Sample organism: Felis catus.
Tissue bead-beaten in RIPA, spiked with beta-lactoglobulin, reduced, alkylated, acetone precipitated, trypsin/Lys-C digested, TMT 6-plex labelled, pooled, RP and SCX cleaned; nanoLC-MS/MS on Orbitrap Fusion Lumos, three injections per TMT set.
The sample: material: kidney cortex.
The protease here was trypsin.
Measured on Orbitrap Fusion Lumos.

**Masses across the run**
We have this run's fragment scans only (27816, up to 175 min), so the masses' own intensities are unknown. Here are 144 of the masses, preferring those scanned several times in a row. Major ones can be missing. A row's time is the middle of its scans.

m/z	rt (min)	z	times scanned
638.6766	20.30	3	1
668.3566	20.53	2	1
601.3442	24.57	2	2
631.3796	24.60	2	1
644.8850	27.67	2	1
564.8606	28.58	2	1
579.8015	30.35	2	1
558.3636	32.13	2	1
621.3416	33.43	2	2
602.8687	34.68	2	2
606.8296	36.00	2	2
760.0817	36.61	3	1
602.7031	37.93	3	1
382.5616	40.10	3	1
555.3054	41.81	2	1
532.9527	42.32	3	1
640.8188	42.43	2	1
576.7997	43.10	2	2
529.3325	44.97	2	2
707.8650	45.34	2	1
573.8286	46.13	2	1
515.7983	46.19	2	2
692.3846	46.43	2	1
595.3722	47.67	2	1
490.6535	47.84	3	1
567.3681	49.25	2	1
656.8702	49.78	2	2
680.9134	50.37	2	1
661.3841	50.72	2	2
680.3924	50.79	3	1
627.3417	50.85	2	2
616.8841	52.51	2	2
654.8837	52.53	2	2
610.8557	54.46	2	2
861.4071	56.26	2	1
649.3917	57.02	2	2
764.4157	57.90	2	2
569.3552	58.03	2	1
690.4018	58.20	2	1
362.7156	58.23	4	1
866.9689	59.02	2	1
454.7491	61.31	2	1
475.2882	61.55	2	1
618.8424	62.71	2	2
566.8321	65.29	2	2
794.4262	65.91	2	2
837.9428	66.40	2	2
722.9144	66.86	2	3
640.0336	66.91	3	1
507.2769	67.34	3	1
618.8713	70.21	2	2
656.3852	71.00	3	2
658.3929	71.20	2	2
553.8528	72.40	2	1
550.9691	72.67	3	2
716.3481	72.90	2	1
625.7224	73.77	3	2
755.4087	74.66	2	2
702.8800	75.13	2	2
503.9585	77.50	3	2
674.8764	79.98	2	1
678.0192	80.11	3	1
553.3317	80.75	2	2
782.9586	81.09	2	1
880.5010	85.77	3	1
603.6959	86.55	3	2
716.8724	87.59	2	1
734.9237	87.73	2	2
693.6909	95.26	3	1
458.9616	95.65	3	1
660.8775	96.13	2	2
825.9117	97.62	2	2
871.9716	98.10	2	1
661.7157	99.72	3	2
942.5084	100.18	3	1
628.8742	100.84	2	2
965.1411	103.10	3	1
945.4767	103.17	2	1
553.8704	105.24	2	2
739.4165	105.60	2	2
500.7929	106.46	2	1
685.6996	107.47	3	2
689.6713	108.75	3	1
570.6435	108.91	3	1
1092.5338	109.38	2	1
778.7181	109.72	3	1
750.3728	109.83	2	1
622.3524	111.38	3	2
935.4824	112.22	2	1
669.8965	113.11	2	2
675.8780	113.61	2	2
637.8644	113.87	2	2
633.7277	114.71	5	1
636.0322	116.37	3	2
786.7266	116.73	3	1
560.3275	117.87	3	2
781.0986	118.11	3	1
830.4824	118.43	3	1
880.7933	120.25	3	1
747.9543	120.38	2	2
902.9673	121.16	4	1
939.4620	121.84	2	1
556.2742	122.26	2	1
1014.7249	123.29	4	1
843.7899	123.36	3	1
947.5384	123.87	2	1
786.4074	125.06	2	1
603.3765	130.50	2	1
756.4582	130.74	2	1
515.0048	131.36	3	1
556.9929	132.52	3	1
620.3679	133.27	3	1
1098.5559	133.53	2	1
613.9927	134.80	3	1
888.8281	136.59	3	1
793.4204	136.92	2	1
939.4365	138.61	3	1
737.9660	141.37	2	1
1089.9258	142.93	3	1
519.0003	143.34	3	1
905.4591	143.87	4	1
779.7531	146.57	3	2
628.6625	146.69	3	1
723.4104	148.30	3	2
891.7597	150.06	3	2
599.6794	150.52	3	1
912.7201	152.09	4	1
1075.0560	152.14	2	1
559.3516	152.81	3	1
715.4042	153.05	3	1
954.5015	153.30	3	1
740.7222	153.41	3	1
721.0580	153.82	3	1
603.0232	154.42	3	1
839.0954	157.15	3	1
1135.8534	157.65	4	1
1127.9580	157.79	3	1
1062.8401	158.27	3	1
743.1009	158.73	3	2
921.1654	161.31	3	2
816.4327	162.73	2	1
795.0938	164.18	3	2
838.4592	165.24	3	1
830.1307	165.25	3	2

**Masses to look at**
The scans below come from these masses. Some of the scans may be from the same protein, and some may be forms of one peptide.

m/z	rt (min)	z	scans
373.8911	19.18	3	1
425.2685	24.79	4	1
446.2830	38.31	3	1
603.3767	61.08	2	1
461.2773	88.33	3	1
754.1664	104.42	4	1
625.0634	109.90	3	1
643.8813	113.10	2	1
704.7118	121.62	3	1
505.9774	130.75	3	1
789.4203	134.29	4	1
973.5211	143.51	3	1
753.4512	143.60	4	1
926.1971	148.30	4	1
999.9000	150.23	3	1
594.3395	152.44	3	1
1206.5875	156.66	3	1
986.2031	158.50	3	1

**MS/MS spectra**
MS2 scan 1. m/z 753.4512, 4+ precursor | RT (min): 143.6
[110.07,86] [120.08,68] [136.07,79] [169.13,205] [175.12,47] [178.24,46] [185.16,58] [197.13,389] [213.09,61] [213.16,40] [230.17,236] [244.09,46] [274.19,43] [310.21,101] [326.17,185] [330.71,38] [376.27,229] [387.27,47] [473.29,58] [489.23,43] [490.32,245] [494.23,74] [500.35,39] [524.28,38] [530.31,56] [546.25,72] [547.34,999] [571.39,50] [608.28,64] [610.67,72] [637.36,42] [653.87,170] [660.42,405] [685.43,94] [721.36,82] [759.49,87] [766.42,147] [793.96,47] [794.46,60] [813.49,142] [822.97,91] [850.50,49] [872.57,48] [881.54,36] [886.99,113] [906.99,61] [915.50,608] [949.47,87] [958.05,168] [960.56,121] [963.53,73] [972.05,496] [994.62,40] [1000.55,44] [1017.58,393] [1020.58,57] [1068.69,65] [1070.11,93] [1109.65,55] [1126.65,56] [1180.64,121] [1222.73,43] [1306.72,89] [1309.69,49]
Interpreted peaks:
  376.27 y1 +K[TMT6plex]
  490.32 y2 +N
  547.34 y3 +G
  660.42 y4 +L
  330.71 y4++
  759.49 y5 +V
  872.57 y6 +L
  1068.69 y8 +PV
  244.09 b2 +NE
  494.23 b4 +LH
  608.28 b5 +N
  721.36 b6 +L
  949.47 b8 +LD
  1306.72 b9 +K[TMT6plex]
  653.87 b9++
  766.42 b11++ +PQ
  822.97 b12++ +L
  886.99 b13++ +Q
  915.50 b14++ +G
  610.67 b14+++
  972.05 b15++ +I
  1020.58 b16++ +P
  1070.11 b17++ +V
  1126.65 b18++ +L
  473.29 y2-NH3
  530.31 y3-NH3
  906.99 b14-NH3++
  963.53 b15-NH3++
  169.13 int(PV-CO)
  185.16 int(VL-CO)
  197.13 int(PV)
  213.16 int(VL)
  310.21 int(IPV)
  524.28 int(PQLQG)
  637.36 int(PQLQGI)
  110.07 immonium H
  230.17 intact tag
Candidate sequences:
1. NELHNLLDK[TMT6plex]PQLQGIPVLVLGNK[TMT6plex] [99%]
From: ADP-ribosylation factor-like protein 8B (ARL8B, A0ABI7W4C8)

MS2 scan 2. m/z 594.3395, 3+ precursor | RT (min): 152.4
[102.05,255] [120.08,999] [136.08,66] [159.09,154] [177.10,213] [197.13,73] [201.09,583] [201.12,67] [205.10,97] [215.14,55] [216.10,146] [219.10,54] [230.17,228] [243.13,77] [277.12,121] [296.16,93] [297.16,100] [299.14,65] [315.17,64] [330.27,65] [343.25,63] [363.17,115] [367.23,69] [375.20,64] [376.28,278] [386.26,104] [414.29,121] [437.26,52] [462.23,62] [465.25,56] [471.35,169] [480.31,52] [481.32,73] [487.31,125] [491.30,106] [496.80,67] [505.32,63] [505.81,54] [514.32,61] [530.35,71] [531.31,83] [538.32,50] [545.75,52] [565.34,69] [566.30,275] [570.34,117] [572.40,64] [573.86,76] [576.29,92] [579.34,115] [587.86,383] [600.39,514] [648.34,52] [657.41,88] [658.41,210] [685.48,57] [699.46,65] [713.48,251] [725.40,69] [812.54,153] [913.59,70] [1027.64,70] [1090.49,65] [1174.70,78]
Interpreted peaks:
  219.10 y2 +EA
  471.35 b2 +LK[TMT6plex]
  600.39 b3 +E
  713.48 b4 +I
  812.54 b5 +V
  913.59 b6 +T
  1027.64 b7 +N
  514.32 b7++
  1174.70 b8 +F
  587.86 b8++
  201.09 y2-H2O
  505.32 b7-H2O++
  505.81 b7-NH3++
  579.34 b8-NH3++
  572.40 a3
  685.48 a4
  177.10 int(GF-CO)
  201.12 int(VT)
  205.10 int(GF)
  215.14 int(EI-CO)
  216.10 int(TN)
  243.13 int(EI)
  277.12 int(FE)
  315.17 int(VTN)
  363.17 int(TNF)
  375.20 int(NFL)
  462.23 int(VTNF)
  487.31 int(K[TMT6plex]E)
  699.46 int(K[TMT6plex]EIV)
  102.05 immonium E
  120.08 immonium F
  230.17 intact tag
Candidate sequences:
1. LK[TMT6plex]EIVTNFLAGFEA [99%]
From: ATP synthase subunit alpha (ATP5F1A, A0ABI7YD11)

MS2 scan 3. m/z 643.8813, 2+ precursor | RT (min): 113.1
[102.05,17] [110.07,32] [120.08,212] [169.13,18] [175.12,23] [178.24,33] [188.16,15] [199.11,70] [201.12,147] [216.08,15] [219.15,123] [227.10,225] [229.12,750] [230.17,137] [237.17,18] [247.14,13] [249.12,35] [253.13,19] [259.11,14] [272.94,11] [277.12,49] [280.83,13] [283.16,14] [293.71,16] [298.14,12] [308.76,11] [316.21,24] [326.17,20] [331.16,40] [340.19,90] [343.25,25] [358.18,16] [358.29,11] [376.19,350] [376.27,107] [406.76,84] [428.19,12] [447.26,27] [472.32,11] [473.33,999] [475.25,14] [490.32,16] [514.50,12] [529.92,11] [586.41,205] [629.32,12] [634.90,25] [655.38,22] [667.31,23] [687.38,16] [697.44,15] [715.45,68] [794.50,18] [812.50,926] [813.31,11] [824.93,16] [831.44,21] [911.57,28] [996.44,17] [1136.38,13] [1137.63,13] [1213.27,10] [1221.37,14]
Interpreted peaks:
  376.27 y1 +K[TMT6plex]
  473.33 y2 +P
  586.41 y3 +L
  715.45 y4 +E
  812.50 y5 +P
  406.76 y5++
  911.57 y6 +V
  229.12 b2 +VE
  376.19 b3 +F
  475.25 b4 +V
  697.44 y4-H2O
  794.50 y5-H2O
  358.18 b3-H2O
  201.12 a2
  447.26 a4
  199.11 int(PE-CO)
  219.15 int(FV-CO)
  227.10 int(PE)
  247.14 int(FV)
  249.12 int(EF-CO)
  259.11 int(EF-H2O)
  277.12 int(EF)
  326.17 int(VPE)
  340.19 int(PEL)
  102.05 immonium E
  120.08 immonium F
  230.17 intact tag
Candidate sequences:
1. VEFVPELPK[TMT6plex] [99%]
From: medium-chain acyl-CoA ligase (ACSM1, A0ABI7Z394)

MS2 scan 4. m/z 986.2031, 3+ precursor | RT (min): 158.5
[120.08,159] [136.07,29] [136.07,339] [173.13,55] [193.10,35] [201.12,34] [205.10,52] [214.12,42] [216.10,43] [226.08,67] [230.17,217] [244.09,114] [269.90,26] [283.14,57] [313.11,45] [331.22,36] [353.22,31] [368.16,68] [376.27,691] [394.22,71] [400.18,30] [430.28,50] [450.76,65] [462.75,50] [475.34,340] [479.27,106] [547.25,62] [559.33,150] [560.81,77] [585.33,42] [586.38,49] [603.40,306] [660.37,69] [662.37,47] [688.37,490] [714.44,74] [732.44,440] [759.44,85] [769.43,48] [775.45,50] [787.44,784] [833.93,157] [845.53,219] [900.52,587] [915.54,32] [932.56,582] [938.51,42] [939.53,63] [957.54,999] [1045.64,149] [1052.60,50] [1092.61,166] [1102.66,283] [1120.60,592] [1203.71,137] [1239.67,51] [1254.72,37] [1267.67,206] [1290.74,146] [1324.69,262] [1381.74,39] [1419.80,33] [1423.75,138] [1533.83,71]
Interpreted peaks:
  376.27 y1 +K[TMT6plex]
  475.34 y2 +V
  603.40 y3 +Q
  732.44 y4 +E
  845.53 y5 +L
  932.56 y6 +S
  1045.64 y7 +L
  1102.66 y8 +G
  1203.71 y9 +T
  1290.74 y10 +S
  1533.83 y12 +NE
  331.22 b1 +[TMT6plex]-T
  430.28 b2 +V
  559.33 b3 +E
  688.37 b4 +E
  787.44 b5 +V
  900.52 b6 +L
  957.54 b7 +G
  1120.60 b8 +Y
  1267.67 b9 +F
  1324.69 b10 +G
  1423.75 b11 +V
  586.38 y3-NH3
  714.44 y4-H2O
  915.54 y6-NH3
  769.43 b5-H2O
  939.53 b7-H2O
  660.37 a4
  759.44 a5
  1092.61 a8
  1239.67 a9
  173.13 int(LS-CO)
  201.12 int(LS)
  205.10 int(FG)
  214.12 int(VN)
  216.10 int(NE-CO)
  226.08 int(NE-H2O)
  244.09 int(NE)
  368.16 int(GYF)
  400.18 int(GVNE)
  120.08 immonium F
  136.07 immonium Y
  230.17 intact tag
Candidate sequences:
1. [TMT6plex]-TVEEVLGYFGVNESTGLSLEQVK[TMT6plex] [99%]
From: Sarcoplasmic/endoplasmic reticulum calcium ATPase 2 (ATP2A2, Q00779)

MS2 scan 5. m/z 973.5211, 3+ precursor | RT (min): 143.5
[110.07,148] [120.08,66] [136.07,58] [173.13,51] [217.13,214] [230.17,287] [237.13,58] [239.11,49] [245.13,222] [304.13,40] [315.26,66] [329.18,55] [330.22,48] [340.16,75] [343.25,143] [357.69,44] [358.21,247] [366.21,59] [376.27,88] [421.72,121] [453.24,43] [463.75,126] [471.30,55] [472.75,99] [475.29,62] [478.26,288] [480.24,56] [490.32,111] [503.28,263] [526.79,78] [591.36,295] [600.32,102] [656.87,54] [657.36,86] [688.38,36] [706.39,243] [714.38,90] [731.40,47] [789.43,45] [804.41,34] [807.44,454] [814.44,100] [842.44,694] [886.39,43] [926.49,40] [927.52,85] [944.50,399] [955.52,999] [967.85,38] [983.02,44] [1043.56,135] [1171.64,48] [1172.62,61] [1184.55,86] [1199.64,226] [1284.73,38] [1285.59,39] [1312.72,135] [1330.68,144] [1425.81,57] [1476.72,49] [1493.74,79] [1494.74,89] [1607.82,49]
Interpreted peaks:
  376.27 y1 +K[TMT6plex]
  490.32 y2 +N
  591.36 y3 +T
  706.39 y4 +D
  807.44 y5 +T
  944.50 y6 +H
  472.75 y6++
  1043.56 y7 +V
  1330.68 y10 +GTE
  1493.74 y11 +Y
  343.25 b1 +[TMT6plex]-L
  503.28 b2 +C[Carbamidomethyl]
  657.36 b4 +PG
  714.38 b5 +G
  842.44 b6 +Q
  955.52 b7 +L
  1199.64 b9 +PF
  1312.72 b10 +L
  1425.81 b11 +L
  688.38 y4-H2O
  789.43 y5-H2O
  926.49 y6-H2O
  463.75 y6-H2O++
  1476.72 y11-NH3
  315.26 a1
  475.29 a2
  814.44 a6
  1171.64 a9
  1284.73 a10
  967.85 precursor-NH3+++
  217.13 int(PF-CO)
  237.13 int(VH)
  239.11 int(HT)
  245.13 int(PF)
  340.16 int(PGGQ)
  358.21 int(LPF)
  453.24 int(PGGQL)
  471.30 int(LPFL)
  110.07 immonium H
  120.08 immonium F
  136.07 immonium Y
  230.17 intact tag
  1494.74 y11 isotope
Candidate sequences:
1. [TMT6plex]-LC[Carbamidomethyl]PGGQLPFLLYGTEVHTDTNK[TMT6plex] [99%]
From: Chloride intracellular channel protein (CLIC1, A0ABI7Y7D5)

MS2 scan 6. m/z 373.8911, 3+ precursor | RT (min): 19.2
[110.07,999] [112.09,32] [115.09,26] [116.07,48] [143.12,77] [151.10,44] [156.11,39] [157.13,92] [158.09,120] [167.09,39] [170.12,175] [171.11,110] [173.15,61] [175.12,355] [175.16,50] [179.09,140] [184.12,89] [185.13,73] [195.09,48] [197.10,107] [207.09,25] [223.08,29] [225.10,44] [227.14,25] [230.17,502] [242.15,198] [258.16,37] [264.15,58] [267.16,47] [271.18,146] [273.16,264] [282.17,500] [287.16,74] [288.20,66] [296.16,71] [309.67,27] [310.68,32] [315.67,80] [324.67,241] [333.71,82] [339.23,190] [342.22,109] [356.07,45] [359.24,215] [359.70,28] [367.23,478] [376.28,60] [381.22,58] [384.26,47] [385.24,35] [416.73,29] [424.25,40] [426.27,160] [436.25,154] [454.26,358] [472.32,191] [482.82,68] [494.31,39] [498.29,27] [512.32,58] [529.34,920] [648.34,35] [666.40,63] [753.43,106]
Interpreted peaks:
  175.12 y1 +R
  288.20 y2 +L
  359.24 y3 +A
  472.32 y4 +L
  529.34 y5 +G
  666.40 y6 +H
  333.71 y6++
  753.43 y7 +S
  367.23 b1 +[TMT6plex]-H
  184.12 b1++
  454.26 b2 +S
  296.16 b3++ +H
  648.34 b4 +G
  324.67 b4++
  381.22 b5++ +L
  416.73 b6++ +A
  158.09 y1-NH3
  271.18 y2-NH3
  512.32 y5-NH3
  436.25 b2-H2O
  287.16 b3-H2O++
  315.67 b4-H2O++
  339.23 a1
  426.27 a2
  143.12 int(GL-CO)
  157.13 int(LA-CO)
  167.09 int(HG-CO)
  171.11 int(GL)
  185.13 int(LA)
  195.09 int(HG)
  197.10 int(SH-CO)
  207.09 int(SH-H2O)
  225.10 int(SH)
  242.15 int(GLA)
  110.07 immonium H
  112.09 immonium R-NH3
  230.17 intact tag
Candidate sequences:
1. [TMT6plex]-HSHGLALR [99%]
From: medium-chain acyl-CoA ligase (ACSM1, A0ABI7Z394)

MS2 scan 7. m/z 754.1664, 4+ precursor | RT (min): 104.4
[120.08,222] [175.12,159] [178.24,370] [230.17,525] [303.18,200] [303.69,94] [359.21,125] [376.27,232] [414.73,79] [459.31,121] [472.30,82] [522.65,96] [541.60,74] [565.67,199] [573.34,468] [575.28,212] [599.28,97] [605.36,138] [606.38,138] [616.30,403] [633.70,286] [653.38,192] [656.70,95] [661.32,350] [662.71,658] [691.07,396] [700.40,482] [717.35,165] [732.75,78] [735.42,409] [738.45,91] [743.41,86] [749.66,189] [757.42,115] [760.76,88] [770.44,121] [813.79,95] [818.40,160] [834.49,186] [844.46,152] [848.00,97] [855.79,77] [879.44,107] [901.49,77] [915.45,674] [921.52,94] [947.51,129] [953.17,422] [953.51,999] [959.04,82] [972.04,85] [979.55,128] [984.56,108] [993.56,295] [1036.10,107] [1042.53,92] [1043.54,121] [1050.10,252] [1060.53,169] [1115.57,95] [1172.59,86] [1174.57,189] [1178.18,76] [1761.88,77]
Interpreted peaks:
  175.12 y1 +R
  303.18 y2 +Q
  616.30 y5 +PSE
  717.35 y6 +T
  818.40 y7 +T
  915.45 y8 +P
  1115.57 y10 +SL
  1172.59 y11 +G
  813.79 y17+++
  359.21 b1 +[TMT6plex]-E
  575.28 b3 +TD
  522.65 b7+++
  848.00 b8++ +E
  565.67 b8+++
  921.52 b9++ +F
  633.70 b10+++ +G
  993.56 b11++ +S
  662.71 b11+++
  1050.10 b12++ +L
  700.40 b12+++
  732.75 b13+++ +P
  599.28 y5-NH3
  984.56 b11-H2O++
  749.66 precursor-H2O++++
  120.08 immonium F
  230.17 intact tag
Candidate sequences:
1. [TMT6plex]-ETDK[TMT6plex]YIK[TMT6plex]EFGSLPTTPSEQR [99%]
From: Syntaxin-7 (STX7, A0ABI7XLM4)

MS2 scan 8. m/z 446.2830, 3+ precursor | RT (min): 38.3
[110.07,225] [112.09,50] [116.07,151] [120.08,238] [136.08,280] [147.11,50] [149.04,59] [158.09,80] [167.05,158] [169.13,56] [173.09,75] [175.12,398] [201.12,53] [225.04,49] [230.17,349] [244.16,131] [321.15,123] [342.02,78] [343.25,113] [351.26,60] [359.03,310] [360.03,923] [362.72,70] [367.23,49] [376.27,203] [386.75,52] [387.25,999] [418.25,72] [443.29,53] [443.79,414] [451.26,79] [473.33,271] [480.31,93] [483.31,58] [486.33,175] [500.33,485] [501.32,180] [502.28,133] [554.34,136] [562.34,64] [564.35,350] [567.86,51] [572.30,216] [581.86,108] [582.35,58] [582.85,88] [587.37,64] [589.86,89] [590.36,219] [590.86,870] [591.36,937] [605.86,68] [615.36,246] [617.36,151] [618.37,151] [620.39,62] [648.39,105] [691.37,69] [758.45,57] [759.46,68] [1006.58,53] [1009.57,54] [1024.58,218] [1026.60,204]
Interpreted peaks:
  175.12 y1 +R
  451.26 y3 +LY
  564.35 y4 +I
  387.25 b3++ +[TMT6plex]-AK[TMT6plex]D
  443.79 b4++ +I
  500.33 b5++ +L
  581.86 b6++ +Y
  158.09 y1-NH3
  321.15 y2-NH3
  112.09 immonium R-NH3
  136.08 immonium Y
  230.17 intact tag
Candidate sequences:
1. [TMT6plex]-AK[TMT6plex]DILYR [45%]
2. [TMT6plex]-AK[TMT6plex]DLLYR [45%]
From: medium-chain acyl-CoA ligase (ACSM1, A0ABI7Z394)

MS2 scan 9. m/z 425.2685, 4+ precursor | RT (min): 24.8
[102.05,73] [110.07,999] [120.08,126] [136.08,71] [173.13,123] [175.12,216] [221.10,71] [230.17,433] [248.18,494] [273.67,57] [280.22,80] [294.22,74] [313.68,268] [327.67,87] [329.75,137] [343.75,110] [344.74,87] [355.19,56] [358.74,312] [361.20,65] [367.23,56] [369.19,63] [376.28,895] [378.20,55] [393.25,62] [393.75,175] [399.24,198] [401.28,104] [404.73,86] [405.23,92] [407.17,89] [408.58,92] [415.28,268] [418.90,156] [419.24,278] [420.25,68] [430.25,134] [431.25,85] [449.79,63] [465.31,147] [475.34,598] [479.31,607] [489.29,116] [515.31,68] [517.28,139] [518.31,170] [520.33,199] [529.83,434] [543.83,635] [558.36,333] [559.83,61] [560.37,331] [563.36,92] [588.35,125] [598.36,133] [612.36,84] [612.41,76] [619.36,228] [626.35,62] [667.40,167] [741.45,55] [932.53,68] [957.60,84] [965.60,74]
Interpreted peaks:
  376.28 y1 +K[TMT6plex]
  475.34 y2 +V
  612.41 y3 +H
  741.45 y4 +E
  294.22 b1++ +[TMT6plex]-K[TMT6plex]
  358.74 b2++ +E
  415.28 b3++ +I
  479.31 b4++ +Q
  543.83 b5++ +E
  612.36 b6++ +H
  408.58 b6+++
  102.05 immonium E
  110.07 immonium H
  230.17 intact tag
Candidate sequences:
1. [TMT6plex]-K[TMT6plex]EIQEHVK[TMT6plex] [99%]
From: medium-chain acyl-CoA ligase (ACSM3, A0ABI7Z0V5)

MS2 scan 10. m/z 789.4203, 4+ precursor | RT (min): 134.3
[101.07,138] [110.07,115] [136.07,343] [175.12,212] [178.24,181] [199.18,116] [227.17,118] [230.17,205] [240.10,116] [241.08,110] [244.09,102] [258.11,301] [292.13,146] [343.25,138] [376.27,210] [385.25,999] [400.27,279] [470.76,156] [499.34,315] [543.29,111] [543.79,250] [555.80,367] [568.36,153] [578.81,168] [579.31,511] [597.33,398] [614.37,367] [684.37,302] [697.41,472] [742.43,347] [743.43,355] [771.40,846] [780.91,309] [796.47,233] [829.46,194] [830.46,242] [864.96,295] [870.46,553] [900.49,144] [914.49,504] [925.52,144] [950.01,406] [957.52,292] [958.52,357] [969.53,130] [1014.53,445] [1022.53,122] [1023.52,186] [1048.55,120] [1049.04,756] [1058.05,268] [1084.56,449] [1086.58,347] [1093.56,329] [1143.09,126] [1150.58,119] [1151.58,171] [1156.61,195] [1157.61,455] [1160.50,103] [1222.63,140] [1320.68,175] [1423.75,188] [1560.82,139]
Interpreted peaks:
  175.12 y1 +R
  385.25 y3 +PI
  597.33 y5 +PD
  684.37 y6 +S
  771.40 y7 +S
  870.46 y8 +V
  969.53 y9 +V
  343.25 b1 +[TMT6plex]-I
  400.27 b2 +G
  568.36 b4 +PA
  697.41 b5 +E
  796.47 b6 +V
  925.52 b7 +E
  1423.75 b12
  1560.82 b13 +H
  780.91 b13++
  864.96 b15++ +PA
  914.49 b16++ +V
  950.01 b17++ +A
  1014.53 b18++ +E
  1058.05 b19++ +S
  1093.56 b20++ +A
  1143.09 b21++ +V
  1022.53 b8-NH3
  1049.04 b19-H2O++
  1084.56 b20-H2O++
  244.09 int(EN)
  110.07 immonium H
  230.17 intact tag
Candidate sequences:
1. [TMT6plex]-IGPAEVENALAEHPAVAESAVVSSPDPIR [99%]
From: medium-chain acyl-CoA ligase (ACSM1, A0ABI7Z394)

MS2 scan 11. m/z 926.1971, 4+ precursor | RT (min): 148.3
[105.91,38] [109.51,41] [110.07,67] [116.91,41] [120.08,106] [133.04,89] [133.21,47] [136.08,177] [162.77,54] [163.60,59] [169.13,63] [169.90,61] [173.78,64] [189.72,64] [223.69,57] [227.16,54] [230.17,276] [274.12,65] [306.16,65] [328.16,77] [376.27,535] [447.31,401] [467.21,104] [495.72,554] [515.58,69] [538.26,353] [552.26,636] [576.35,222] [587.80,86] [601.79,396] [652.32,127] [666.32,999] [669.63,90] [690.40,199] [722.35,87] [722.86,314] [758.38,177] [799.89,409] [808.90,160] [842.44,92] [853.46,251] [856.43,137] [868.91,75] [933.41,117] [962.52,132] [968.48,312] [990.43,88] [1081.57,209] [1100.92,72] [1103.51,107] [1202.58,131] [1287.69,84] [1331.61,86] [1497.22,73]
Interpreted peaks:
  376.27 y1 +K[TMT6plex]
  447.31 y2 +A
  576.35 y3 +E
  690.40 y4 +N
  853.46 y5 +Y
  968.48 y6 +D
  1081.57 y7 +L
  328.16 b3++ +[TMT6plex]-C[Carbamidomethyl]HQ
  933.41 b5 +YD
  467.21 b5++
  990.43 b6 +G
  495.72 b6++
  1103.51 b7 +L
  552.26 b7++
  1202.58 b8 +V
  601.79 b8++
  1331.61 b9 +E
  666.32 b9++
  722.86 b10++ +L
  758.38 b11++ +A
  808.90 b12++ +T
  799.89 b12-H2O++
  856.43 b13-H2O++
  274.12 int(IC[Carbamidomethyl])
  110.07 immonium H
  133.04 immonium C(cam)
  136.08 immonium Y
  230.17 intact tag
Candidate sequences:
1. [TMT6plex]-C[Carbamidomethyl]HQYDGLVELATIC[Carbamidomethyl]ALC[Carbamidomethyl]NDSALDYNEAK[TMT6plex] [99%]
From: Sarcoplasmic/endoplasmic reticulum calcium ATPase 2 (ATP2A2, Q00779)

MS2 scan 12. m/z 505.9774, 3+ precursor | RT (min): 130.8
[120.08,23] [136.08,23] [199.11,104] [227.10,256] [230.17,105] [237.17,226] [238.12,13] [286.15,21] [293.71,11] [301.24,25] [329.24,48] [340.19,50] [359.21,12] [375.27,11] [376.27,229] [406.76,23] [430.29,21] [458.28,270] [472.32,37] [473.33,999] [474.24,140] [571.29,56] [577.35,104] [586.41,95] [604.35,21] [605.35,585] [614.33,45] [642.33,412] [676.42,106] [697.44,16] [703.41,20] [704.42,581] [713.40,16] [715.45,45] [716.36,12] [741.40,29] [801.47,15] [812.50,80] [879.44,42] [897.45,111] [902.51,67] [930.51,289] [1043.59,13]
Against scan 3, this peptide measures about 229.16 Da heavier. The peaks in common include scan 3's y1, y2, y3, y4, y5 and y5++. Shifted by that mass: scan 3's b2 to 458.28, b3 to 605.35, b4 to 704.42.
Interpreted peaks:
  376.27 y1 +K[TMT6plex]
  473.33 y2 +P
  237.17 y2++
  586.41 y3 +L
  293.71 y3++
  715.45 y4 +E
  812.50 y5 +P
  406.76 y5++
  329.24 b1 +[TMT6plex]-V
  458.28 b2 +E
  605.35 b3 +F
  704.42 b4 +V
  801.47 b5 +P
  930.51 b6 +E
  1043.59 b7 +L
  697.44 y4-H2O
  301.24 a1
  430.29 a2
  577.35 a3
  676.42 a4
  902.51 a6
  199.11 int(PE-CO)
  227.10 int(PE)
  340.19 int(PEL)
  120.08 immonium F
  230.17 intact tag
Candidate sequences:
1. [TMT6plex]-VEFVPELPK[TMT6plex] [99%]
From: medium-chain acyl-CoA ligase (ACSM1, A0ABI7Z394)

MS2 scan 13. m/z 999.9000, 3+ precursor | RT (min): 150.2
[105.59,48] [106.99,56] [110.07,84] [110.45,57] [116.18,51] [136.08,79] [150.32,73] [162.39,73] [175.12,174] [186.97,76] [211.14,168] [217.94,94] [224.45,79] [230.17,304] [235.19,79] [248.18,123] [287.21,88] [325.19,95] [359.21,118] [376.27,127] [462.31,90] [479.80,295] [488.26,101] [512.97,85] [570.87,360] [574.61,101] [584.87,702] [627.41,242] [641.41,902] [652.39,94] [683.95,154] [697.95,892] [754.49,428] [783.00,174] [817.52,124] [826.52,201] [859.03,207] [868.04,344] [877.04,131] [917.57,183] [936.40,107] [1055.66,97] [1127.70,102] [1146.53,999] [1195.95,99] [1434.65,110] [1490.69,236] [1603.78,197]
Interpreted peaks:
  175.12 y1 +R
  936.40 y7
  1146.53 y9 +PL
  1490.69 y13
  1603.78 y14 +L
  359.21 b1 +[TMT6plex]-E
  488.26 b2 +E
  479.80 b4++ +IK[TMT6plex]
  584.87 b6++ +PI
  641.41 b7++ +L
  697.95 b8++ +L
  754.49 b9++ +L
  783.00 b10++ +G
  826.52 b11++ +S
  877.04 b12++ +T
  817.52 b11-H2O++
  868.04 b12-H2O++
  917.57 b13-H2O++
  211.14 int(PI)
  230.17 intact tag
Candidate sequences:
1. [TMT6plex]-EEIK[TMT6plex]PILLLGSTVPLC[Carbamidomethyl]SAQWER [99%]
From: Carnitine palmitoyltransferase 1A (A0ABI8ASE5)

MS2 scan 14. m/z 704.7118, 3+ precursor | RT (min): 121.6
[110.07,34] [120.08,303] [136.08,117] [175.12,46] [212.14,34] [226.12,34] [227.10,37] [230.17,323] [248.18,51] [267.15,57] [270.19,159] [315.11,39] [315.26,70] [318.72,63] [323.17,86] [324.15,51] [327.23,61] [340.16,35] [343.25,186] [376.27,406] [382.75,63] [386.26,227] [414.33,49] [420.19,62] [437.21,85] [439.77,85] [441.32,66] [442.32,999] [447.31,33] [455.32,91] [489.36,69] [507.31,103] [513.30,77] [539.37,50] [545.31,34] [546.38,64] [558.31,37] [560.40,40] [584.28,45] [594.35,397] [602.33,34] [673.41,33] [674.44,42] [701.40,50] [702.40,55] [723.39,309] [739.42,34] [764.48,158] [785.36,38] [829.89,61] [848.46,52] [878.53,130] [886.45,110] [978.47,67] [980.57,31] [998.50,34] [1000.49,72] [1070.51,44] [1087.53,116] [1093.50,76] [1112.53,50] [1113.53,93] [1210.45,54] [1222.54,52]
Interpreted peaks:
  376.27 y1 +K[TMT6plex]
  507.31 y2 +M
  594.35 y3 +S
  723.39 y4 +E
  886.45 y5 +Y
  1000.49 y6 +N
  1087.53 y7 +S
  343.25 b1 +[TMT6plex]-I
  442.32 b2 +V
  539.37 b3 +P
  764.48 b5 +PQ
  878.53 b6 +N
  1070.51 y7-NH3
  315.26 a1
  414.33 a2
  226.12 int(PQ)
  323.17 int(PPQ)
  340.16 int(PQN)
  437.21 int(PPQN)
  584.28 int(PPQNF)
  120.08 immonium F
  136.08 immonium Y
  230.17 intact tag
Candidate sequences:
1. [TMT6plex]-IVPPQNFSNYESMK[TMT6plex] [99%]
From: medium-chain acyl-CoA ligase (ACSM3, A0ABI7Z0V5)

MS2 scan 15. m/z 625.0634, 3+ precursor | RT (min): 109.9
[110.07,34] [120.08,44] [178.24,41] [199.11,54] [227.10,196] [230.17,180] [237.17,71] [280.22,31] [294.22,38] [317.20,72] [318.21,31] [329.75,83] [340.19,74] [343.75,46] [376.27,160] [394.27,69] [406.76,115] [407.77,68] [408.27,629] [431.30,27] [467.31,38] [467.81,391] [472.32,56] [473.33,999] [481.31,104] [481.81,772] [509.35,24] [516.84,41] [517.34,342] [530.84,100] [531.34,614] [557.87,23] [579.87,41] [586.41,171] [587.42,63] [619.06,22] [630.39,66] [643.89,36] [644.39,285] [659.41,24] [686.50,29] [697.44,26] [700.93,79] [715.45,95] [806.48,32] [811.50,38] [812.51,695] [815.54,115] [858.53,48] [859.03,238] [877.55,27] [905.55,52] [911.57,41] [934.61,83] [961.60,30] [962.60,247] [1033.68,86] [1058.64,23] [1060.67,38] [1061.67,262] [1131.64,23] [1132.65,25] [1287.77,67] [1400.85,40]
Relative to scan 12, the neutral mass is about 357.26 Da heavier. Shared peaks include that scan's y1, y2, y2++, y3, y4, y5 and y5++. Shifted by that mass: scan 12's b1 to 686.50 (b2 here), b2 to 815.54 (b3 here), b3 to 962.60 (b4 here), b4 to 1061.67 (b5 here), b6 to 1287.77 (b7 here).
Interpreted peaks:
  376.27 y1 +K[TMT6plex]
  473.33 y2 +P
  237.17 y2++
  586.41 y3 +L
  715.45 y4 +E
  812.51 y5 +P
  406.76 y5++
  911.57 y6 +V
  1058.64 y7 +F
  587.42 b1 +[TMT6plex]-K[TMT6plex]
  294.22 b1++
  686.50 b2 +V
  343.75 b2++
  815.54 b3 +E
  408.27 b3++
  962.60 b4 +F
  481.81 b4++
  1061.67 b5 +V
  531.34 b5++
  579.87 b6++ +P
  1287.77 b7 +E
  644.39 b7++
  1400.85 b8 +L
  700.93 b8++
  697.44 y4-H2O
  934.61 a4
  1033.68 a5
  619.06 precursor-H2O+++
  199.11 int(PE-CO)
  227.10 int(PE)
  340.19 int(PEL)
  120.08 immonium F
  230.17 intact tag
Candidate sequences:
1. [TMT6plex]-K[TMT6plex]VEFVPELPK[TMT6plex] [99%]
From: medium-chain acyl-CoA ligase (ACSM1, A0ABI7Z394)

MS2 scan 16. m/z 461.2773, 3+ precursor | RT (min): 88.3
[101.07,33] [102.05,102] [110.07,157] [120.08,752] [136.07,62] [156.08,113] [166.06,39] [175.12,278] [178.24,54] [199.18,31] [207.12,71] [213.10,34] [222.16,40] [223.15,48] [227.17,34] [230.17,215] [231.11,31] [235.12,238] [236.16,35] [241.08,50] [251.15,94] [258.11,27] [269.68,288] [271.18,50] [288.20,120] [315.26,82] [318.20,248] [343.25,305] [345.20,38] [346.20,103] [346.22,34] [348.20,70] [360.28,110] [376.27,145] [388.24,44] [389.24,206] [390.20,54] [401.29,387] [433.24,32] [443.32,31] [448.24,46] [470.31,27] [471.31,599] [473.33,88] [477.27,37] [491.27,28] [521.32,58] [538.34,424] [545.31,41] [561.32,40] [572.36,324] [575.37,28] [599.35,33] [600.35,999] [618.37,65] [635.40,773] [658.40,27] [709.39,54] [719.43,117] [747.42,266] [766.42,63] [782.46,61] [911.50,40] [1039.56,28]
Interpreted peaks:
  175.12 y1 +R
  288.20 y2 +L
  401.29 y3 +I
  538.34 y4 +H
  269.68 y4++
  635.40 y5 +P
  318.20 y5++
  782.46 y6 +F
  911.50 y7 +E
  1039.56 y8 +Q
  343.25 b1 +[TMT6plex]-I
  471.31 b2 +Q
  600.35 b3 +E
  747.42 b4 +F
  491.27 b6++ +PH
  271.18 y2-NH3
  521.32 y4-NH3
  618.37 y5-NH3
  315.26 a1
  443.32 a2
  572.36 a3
  719.43 a4
  199.18 int(IL-CO)
  207.12 int(PH-CO)
  223.15 int(HI-CO)
  227.17 int(IL)
  235.12 int(PH)
  251.15 int(HI)
  258.11 int(QE)
  348.20 int(PHI)
  101.07 immonium Q
  102.05 immonium E
  110.07 immonium H
  120.08 immonium F
  230.17 intact tag
Candidate sequences:
1. [TMT6plex]-IQEFPHILR [99%]
From: Aminopeptidase (ERAP1, A0ABI7WVQ6)

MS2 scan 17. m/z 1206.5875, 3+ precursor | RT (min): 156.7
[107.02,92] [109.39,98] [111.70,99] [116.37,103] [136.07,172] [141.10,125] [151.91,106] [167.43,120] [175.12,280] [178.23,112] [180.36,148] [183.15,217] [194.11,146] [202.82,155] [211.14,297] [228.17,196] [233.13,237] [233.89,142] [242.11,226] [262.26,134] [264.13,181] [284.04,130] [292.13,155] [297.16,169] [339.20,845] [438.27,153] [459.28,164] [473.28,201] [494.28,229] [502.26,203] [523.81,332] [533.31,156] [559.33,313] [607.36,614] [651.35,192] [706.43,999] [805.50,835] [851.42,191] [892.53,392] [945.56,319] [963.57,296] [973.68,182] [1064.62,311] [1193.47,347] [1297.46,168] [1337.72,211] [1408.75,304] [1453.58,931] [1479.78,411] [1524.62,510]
Interpreted peaks:
  175.12 y1 +R
  1193.47 y10
  1453.58 y12 +PY
  1524.62 y13 +A
  494.28 b2 +[TMT6plex]-YT
  607.36 b3 +I
  706.43 b4 +V
  805.50 b5 +V
  892.53 b6 +S
  963.57 b7 +A
  1064.62 b8 +T
  1337.72 b11 +ASD
  1408.75 b12 +A
  1479.78 b13 +A
  945.56 b7-H2O
  183.15 int(PL-CO)
  211.14 int(PL)
  264.13 int(QY-CO)
  292.13 int(QY)
  339.20 int(PLQ)
  502.26 int(PLQY)
  136.07 immonium Y
Candidate sequences:
1. [TMT6plex]-YTIVVSATASDAAPLQYLAPYSGC[Carbamidomethyl]SMGEYFR [90%]
From: ATP synthase subunit alpha (ATP5F1A, A0ABI7YD11)

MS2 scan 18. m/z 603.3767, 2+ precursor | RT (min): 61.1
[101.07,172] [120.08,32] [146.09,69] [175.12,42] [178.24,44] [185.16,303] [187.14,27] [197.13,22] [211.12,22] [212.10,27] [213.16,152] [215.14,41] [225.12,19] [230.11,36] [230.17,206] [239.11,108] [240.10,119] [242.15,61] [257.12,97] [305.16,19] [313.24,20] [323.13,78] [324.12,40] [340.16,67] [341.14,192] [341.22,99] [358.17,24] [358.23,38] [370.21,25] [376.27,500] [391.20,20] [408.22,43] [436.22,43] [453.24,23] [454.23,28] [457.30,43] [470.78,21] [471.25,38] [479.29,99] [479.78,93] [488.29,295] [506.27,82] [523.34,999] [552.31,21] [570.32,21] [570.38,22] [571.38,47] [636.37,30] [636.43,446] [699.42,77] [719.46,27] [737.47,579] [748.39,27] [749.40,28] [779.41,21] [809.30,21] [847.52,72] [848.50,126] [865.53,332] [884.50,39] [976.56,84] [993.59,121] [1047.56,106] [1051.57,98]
Interpreted peaks:
  376.27 y1 +K[TMT6plex]
  523.34 y2 +F
  636.43 y3 +L
  737.47 y4 +T
  865.53 y5 +Q
  993.59 y6 +Q
  213.16 b2 +VI
  341.22 b3 +Q
  570.32 b5 +QT
  719.46 y4-H2O
  847.52 y5-H2O
  848.50 y5-NH3
  976.56 y6-NH3
  488.29 y6-H2O++
  552.31 b5-H2O
  185.16 a2
  187.14 int(TL-CO)
  197.13 int(TL-H2O)
  212.10 int(QT-H2O)
  215.14 int(TL)
  230.11 int(QT)
  242.15 int(IQ)
  257.12 int(QQ)
  340.16 int(QQT-H2O)
  358.17 int(QQT)
  370.21 int(IQQ)
  471.25 int(IQQT)
  101.07 immonium Q
  120.08 immonium F
  230.17 intact tag
Candidate sequences:
1. VIQQTLFK[TMT6plex] [99%]
From: medium-chain acyl-CoA ligase (ACSM1, A0ABI7Z394)

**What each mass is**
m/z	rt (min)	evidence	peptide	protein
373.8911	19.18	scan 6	[TMT6plex]-HSHGLALR	ACSM1
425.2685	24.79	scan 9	[TMT6plex]-K[TMT6plex]EIQEHVK[TMT6plex]	ACSM3
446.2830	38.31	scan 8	[TMT6plex]-AK[TMT6plex]DILYR (I or L uncertain)	ACSM1
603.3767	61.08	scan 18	VIQQTLFK[TMT6plex]	ACSM1
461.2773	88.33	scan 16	[TMT6plex]-IQEFPHILR	ERAP1
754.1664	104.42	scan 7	[TMT6plex]-ETDK[TMT6plex]YIK[TMT6plex]EFGSLPTTPSEQR	STX7
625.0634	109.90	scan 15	[TMT6plex]-K[TMT6plex]VEFVPELPK[TMT6plex]	ACSM1
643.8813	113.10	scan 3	VEFVPELPK[TMT6plex]	ACSM1
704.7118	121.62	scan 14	[TMT6plex]-IVPPQNFSNYESMK[TMT6plex]	ACSM3
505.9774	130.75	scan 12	[TMT6plex]-VEFVPELPK[TMT6plex]	ACSM1
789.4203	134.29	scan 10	[TMT6plex]-IGPAEVENALAEHPAVAESAVVSSPDPIR	ACSM1
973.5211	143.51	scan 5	[TMT6plex]-LC[Carbamidomethyl]PGGQLPFLLYGTEVHTDTNK[TMT6plex]	CLIC1
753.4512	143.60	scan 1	NELHNLLDK[TMT6plex]PQLQGIPVLVLGNK[TMT6plex]	ARL8B
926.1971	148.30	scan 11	[TMT6plex]-C[Carbamidomethyl]HQYDGLVELATIC[Carbamidomethyl]ALC[Carbamidomethyl]NDSALDYNEAK[TMT6plex]	ATP2A2
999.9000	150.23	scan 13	[TMT6plex]-EEIK[TMT6plex]PILLLGSTVPLC[Carbamidomethyl]SAQWER	Carnitine palmitoyltransferase 1A (A0ABI8ASE5)
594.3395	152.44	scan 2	LK[TMT6plex]EIVTNFLAGFEA	ATP5F1A
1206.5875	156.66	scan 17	[TMT6plex]-YTIVVSATASDAAPLQYLAPYSGC[Carbamidomethyl]SMGEYFR	ATP5F1A
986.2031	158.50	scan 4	[TMT6plex]-TVEEVLGYFGVNESTGLSLEQVK[TMT6plex]	ATP2A2

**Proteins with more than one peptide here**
- Scans 2 and 17: 2 peptides of ATP synthase subunit alpha (ATP5F1A, A0ABI7YD11). These scans cover residues 271-301 and 540-553 of its 553 residues.
- Scans 3, 6, 8, 10, 12, 15 and 18: 6 peptides of medium-chain acyl-CoA ligase (ACSM1, A0ABI7Z394). These scans cover residues 147-153, 238-245, 301-308, 479-507 and 549-558 of its 577 residues.
- Scans 4 and 11: 2 peptides of Sarcoplasmic/endoplasmic reticulum calcium ATPase 2 (ATP2A2, Q00779). These scans cover residues 8-30 and 404-431 of its 997 residues.
- Scans 9 and 14: 2 peptides of medium-chain acyl-CoA ligase (ACSM3, A0ABI7Z0V5). These scans cover residues 34-47 and 540-547 of its 586 residues.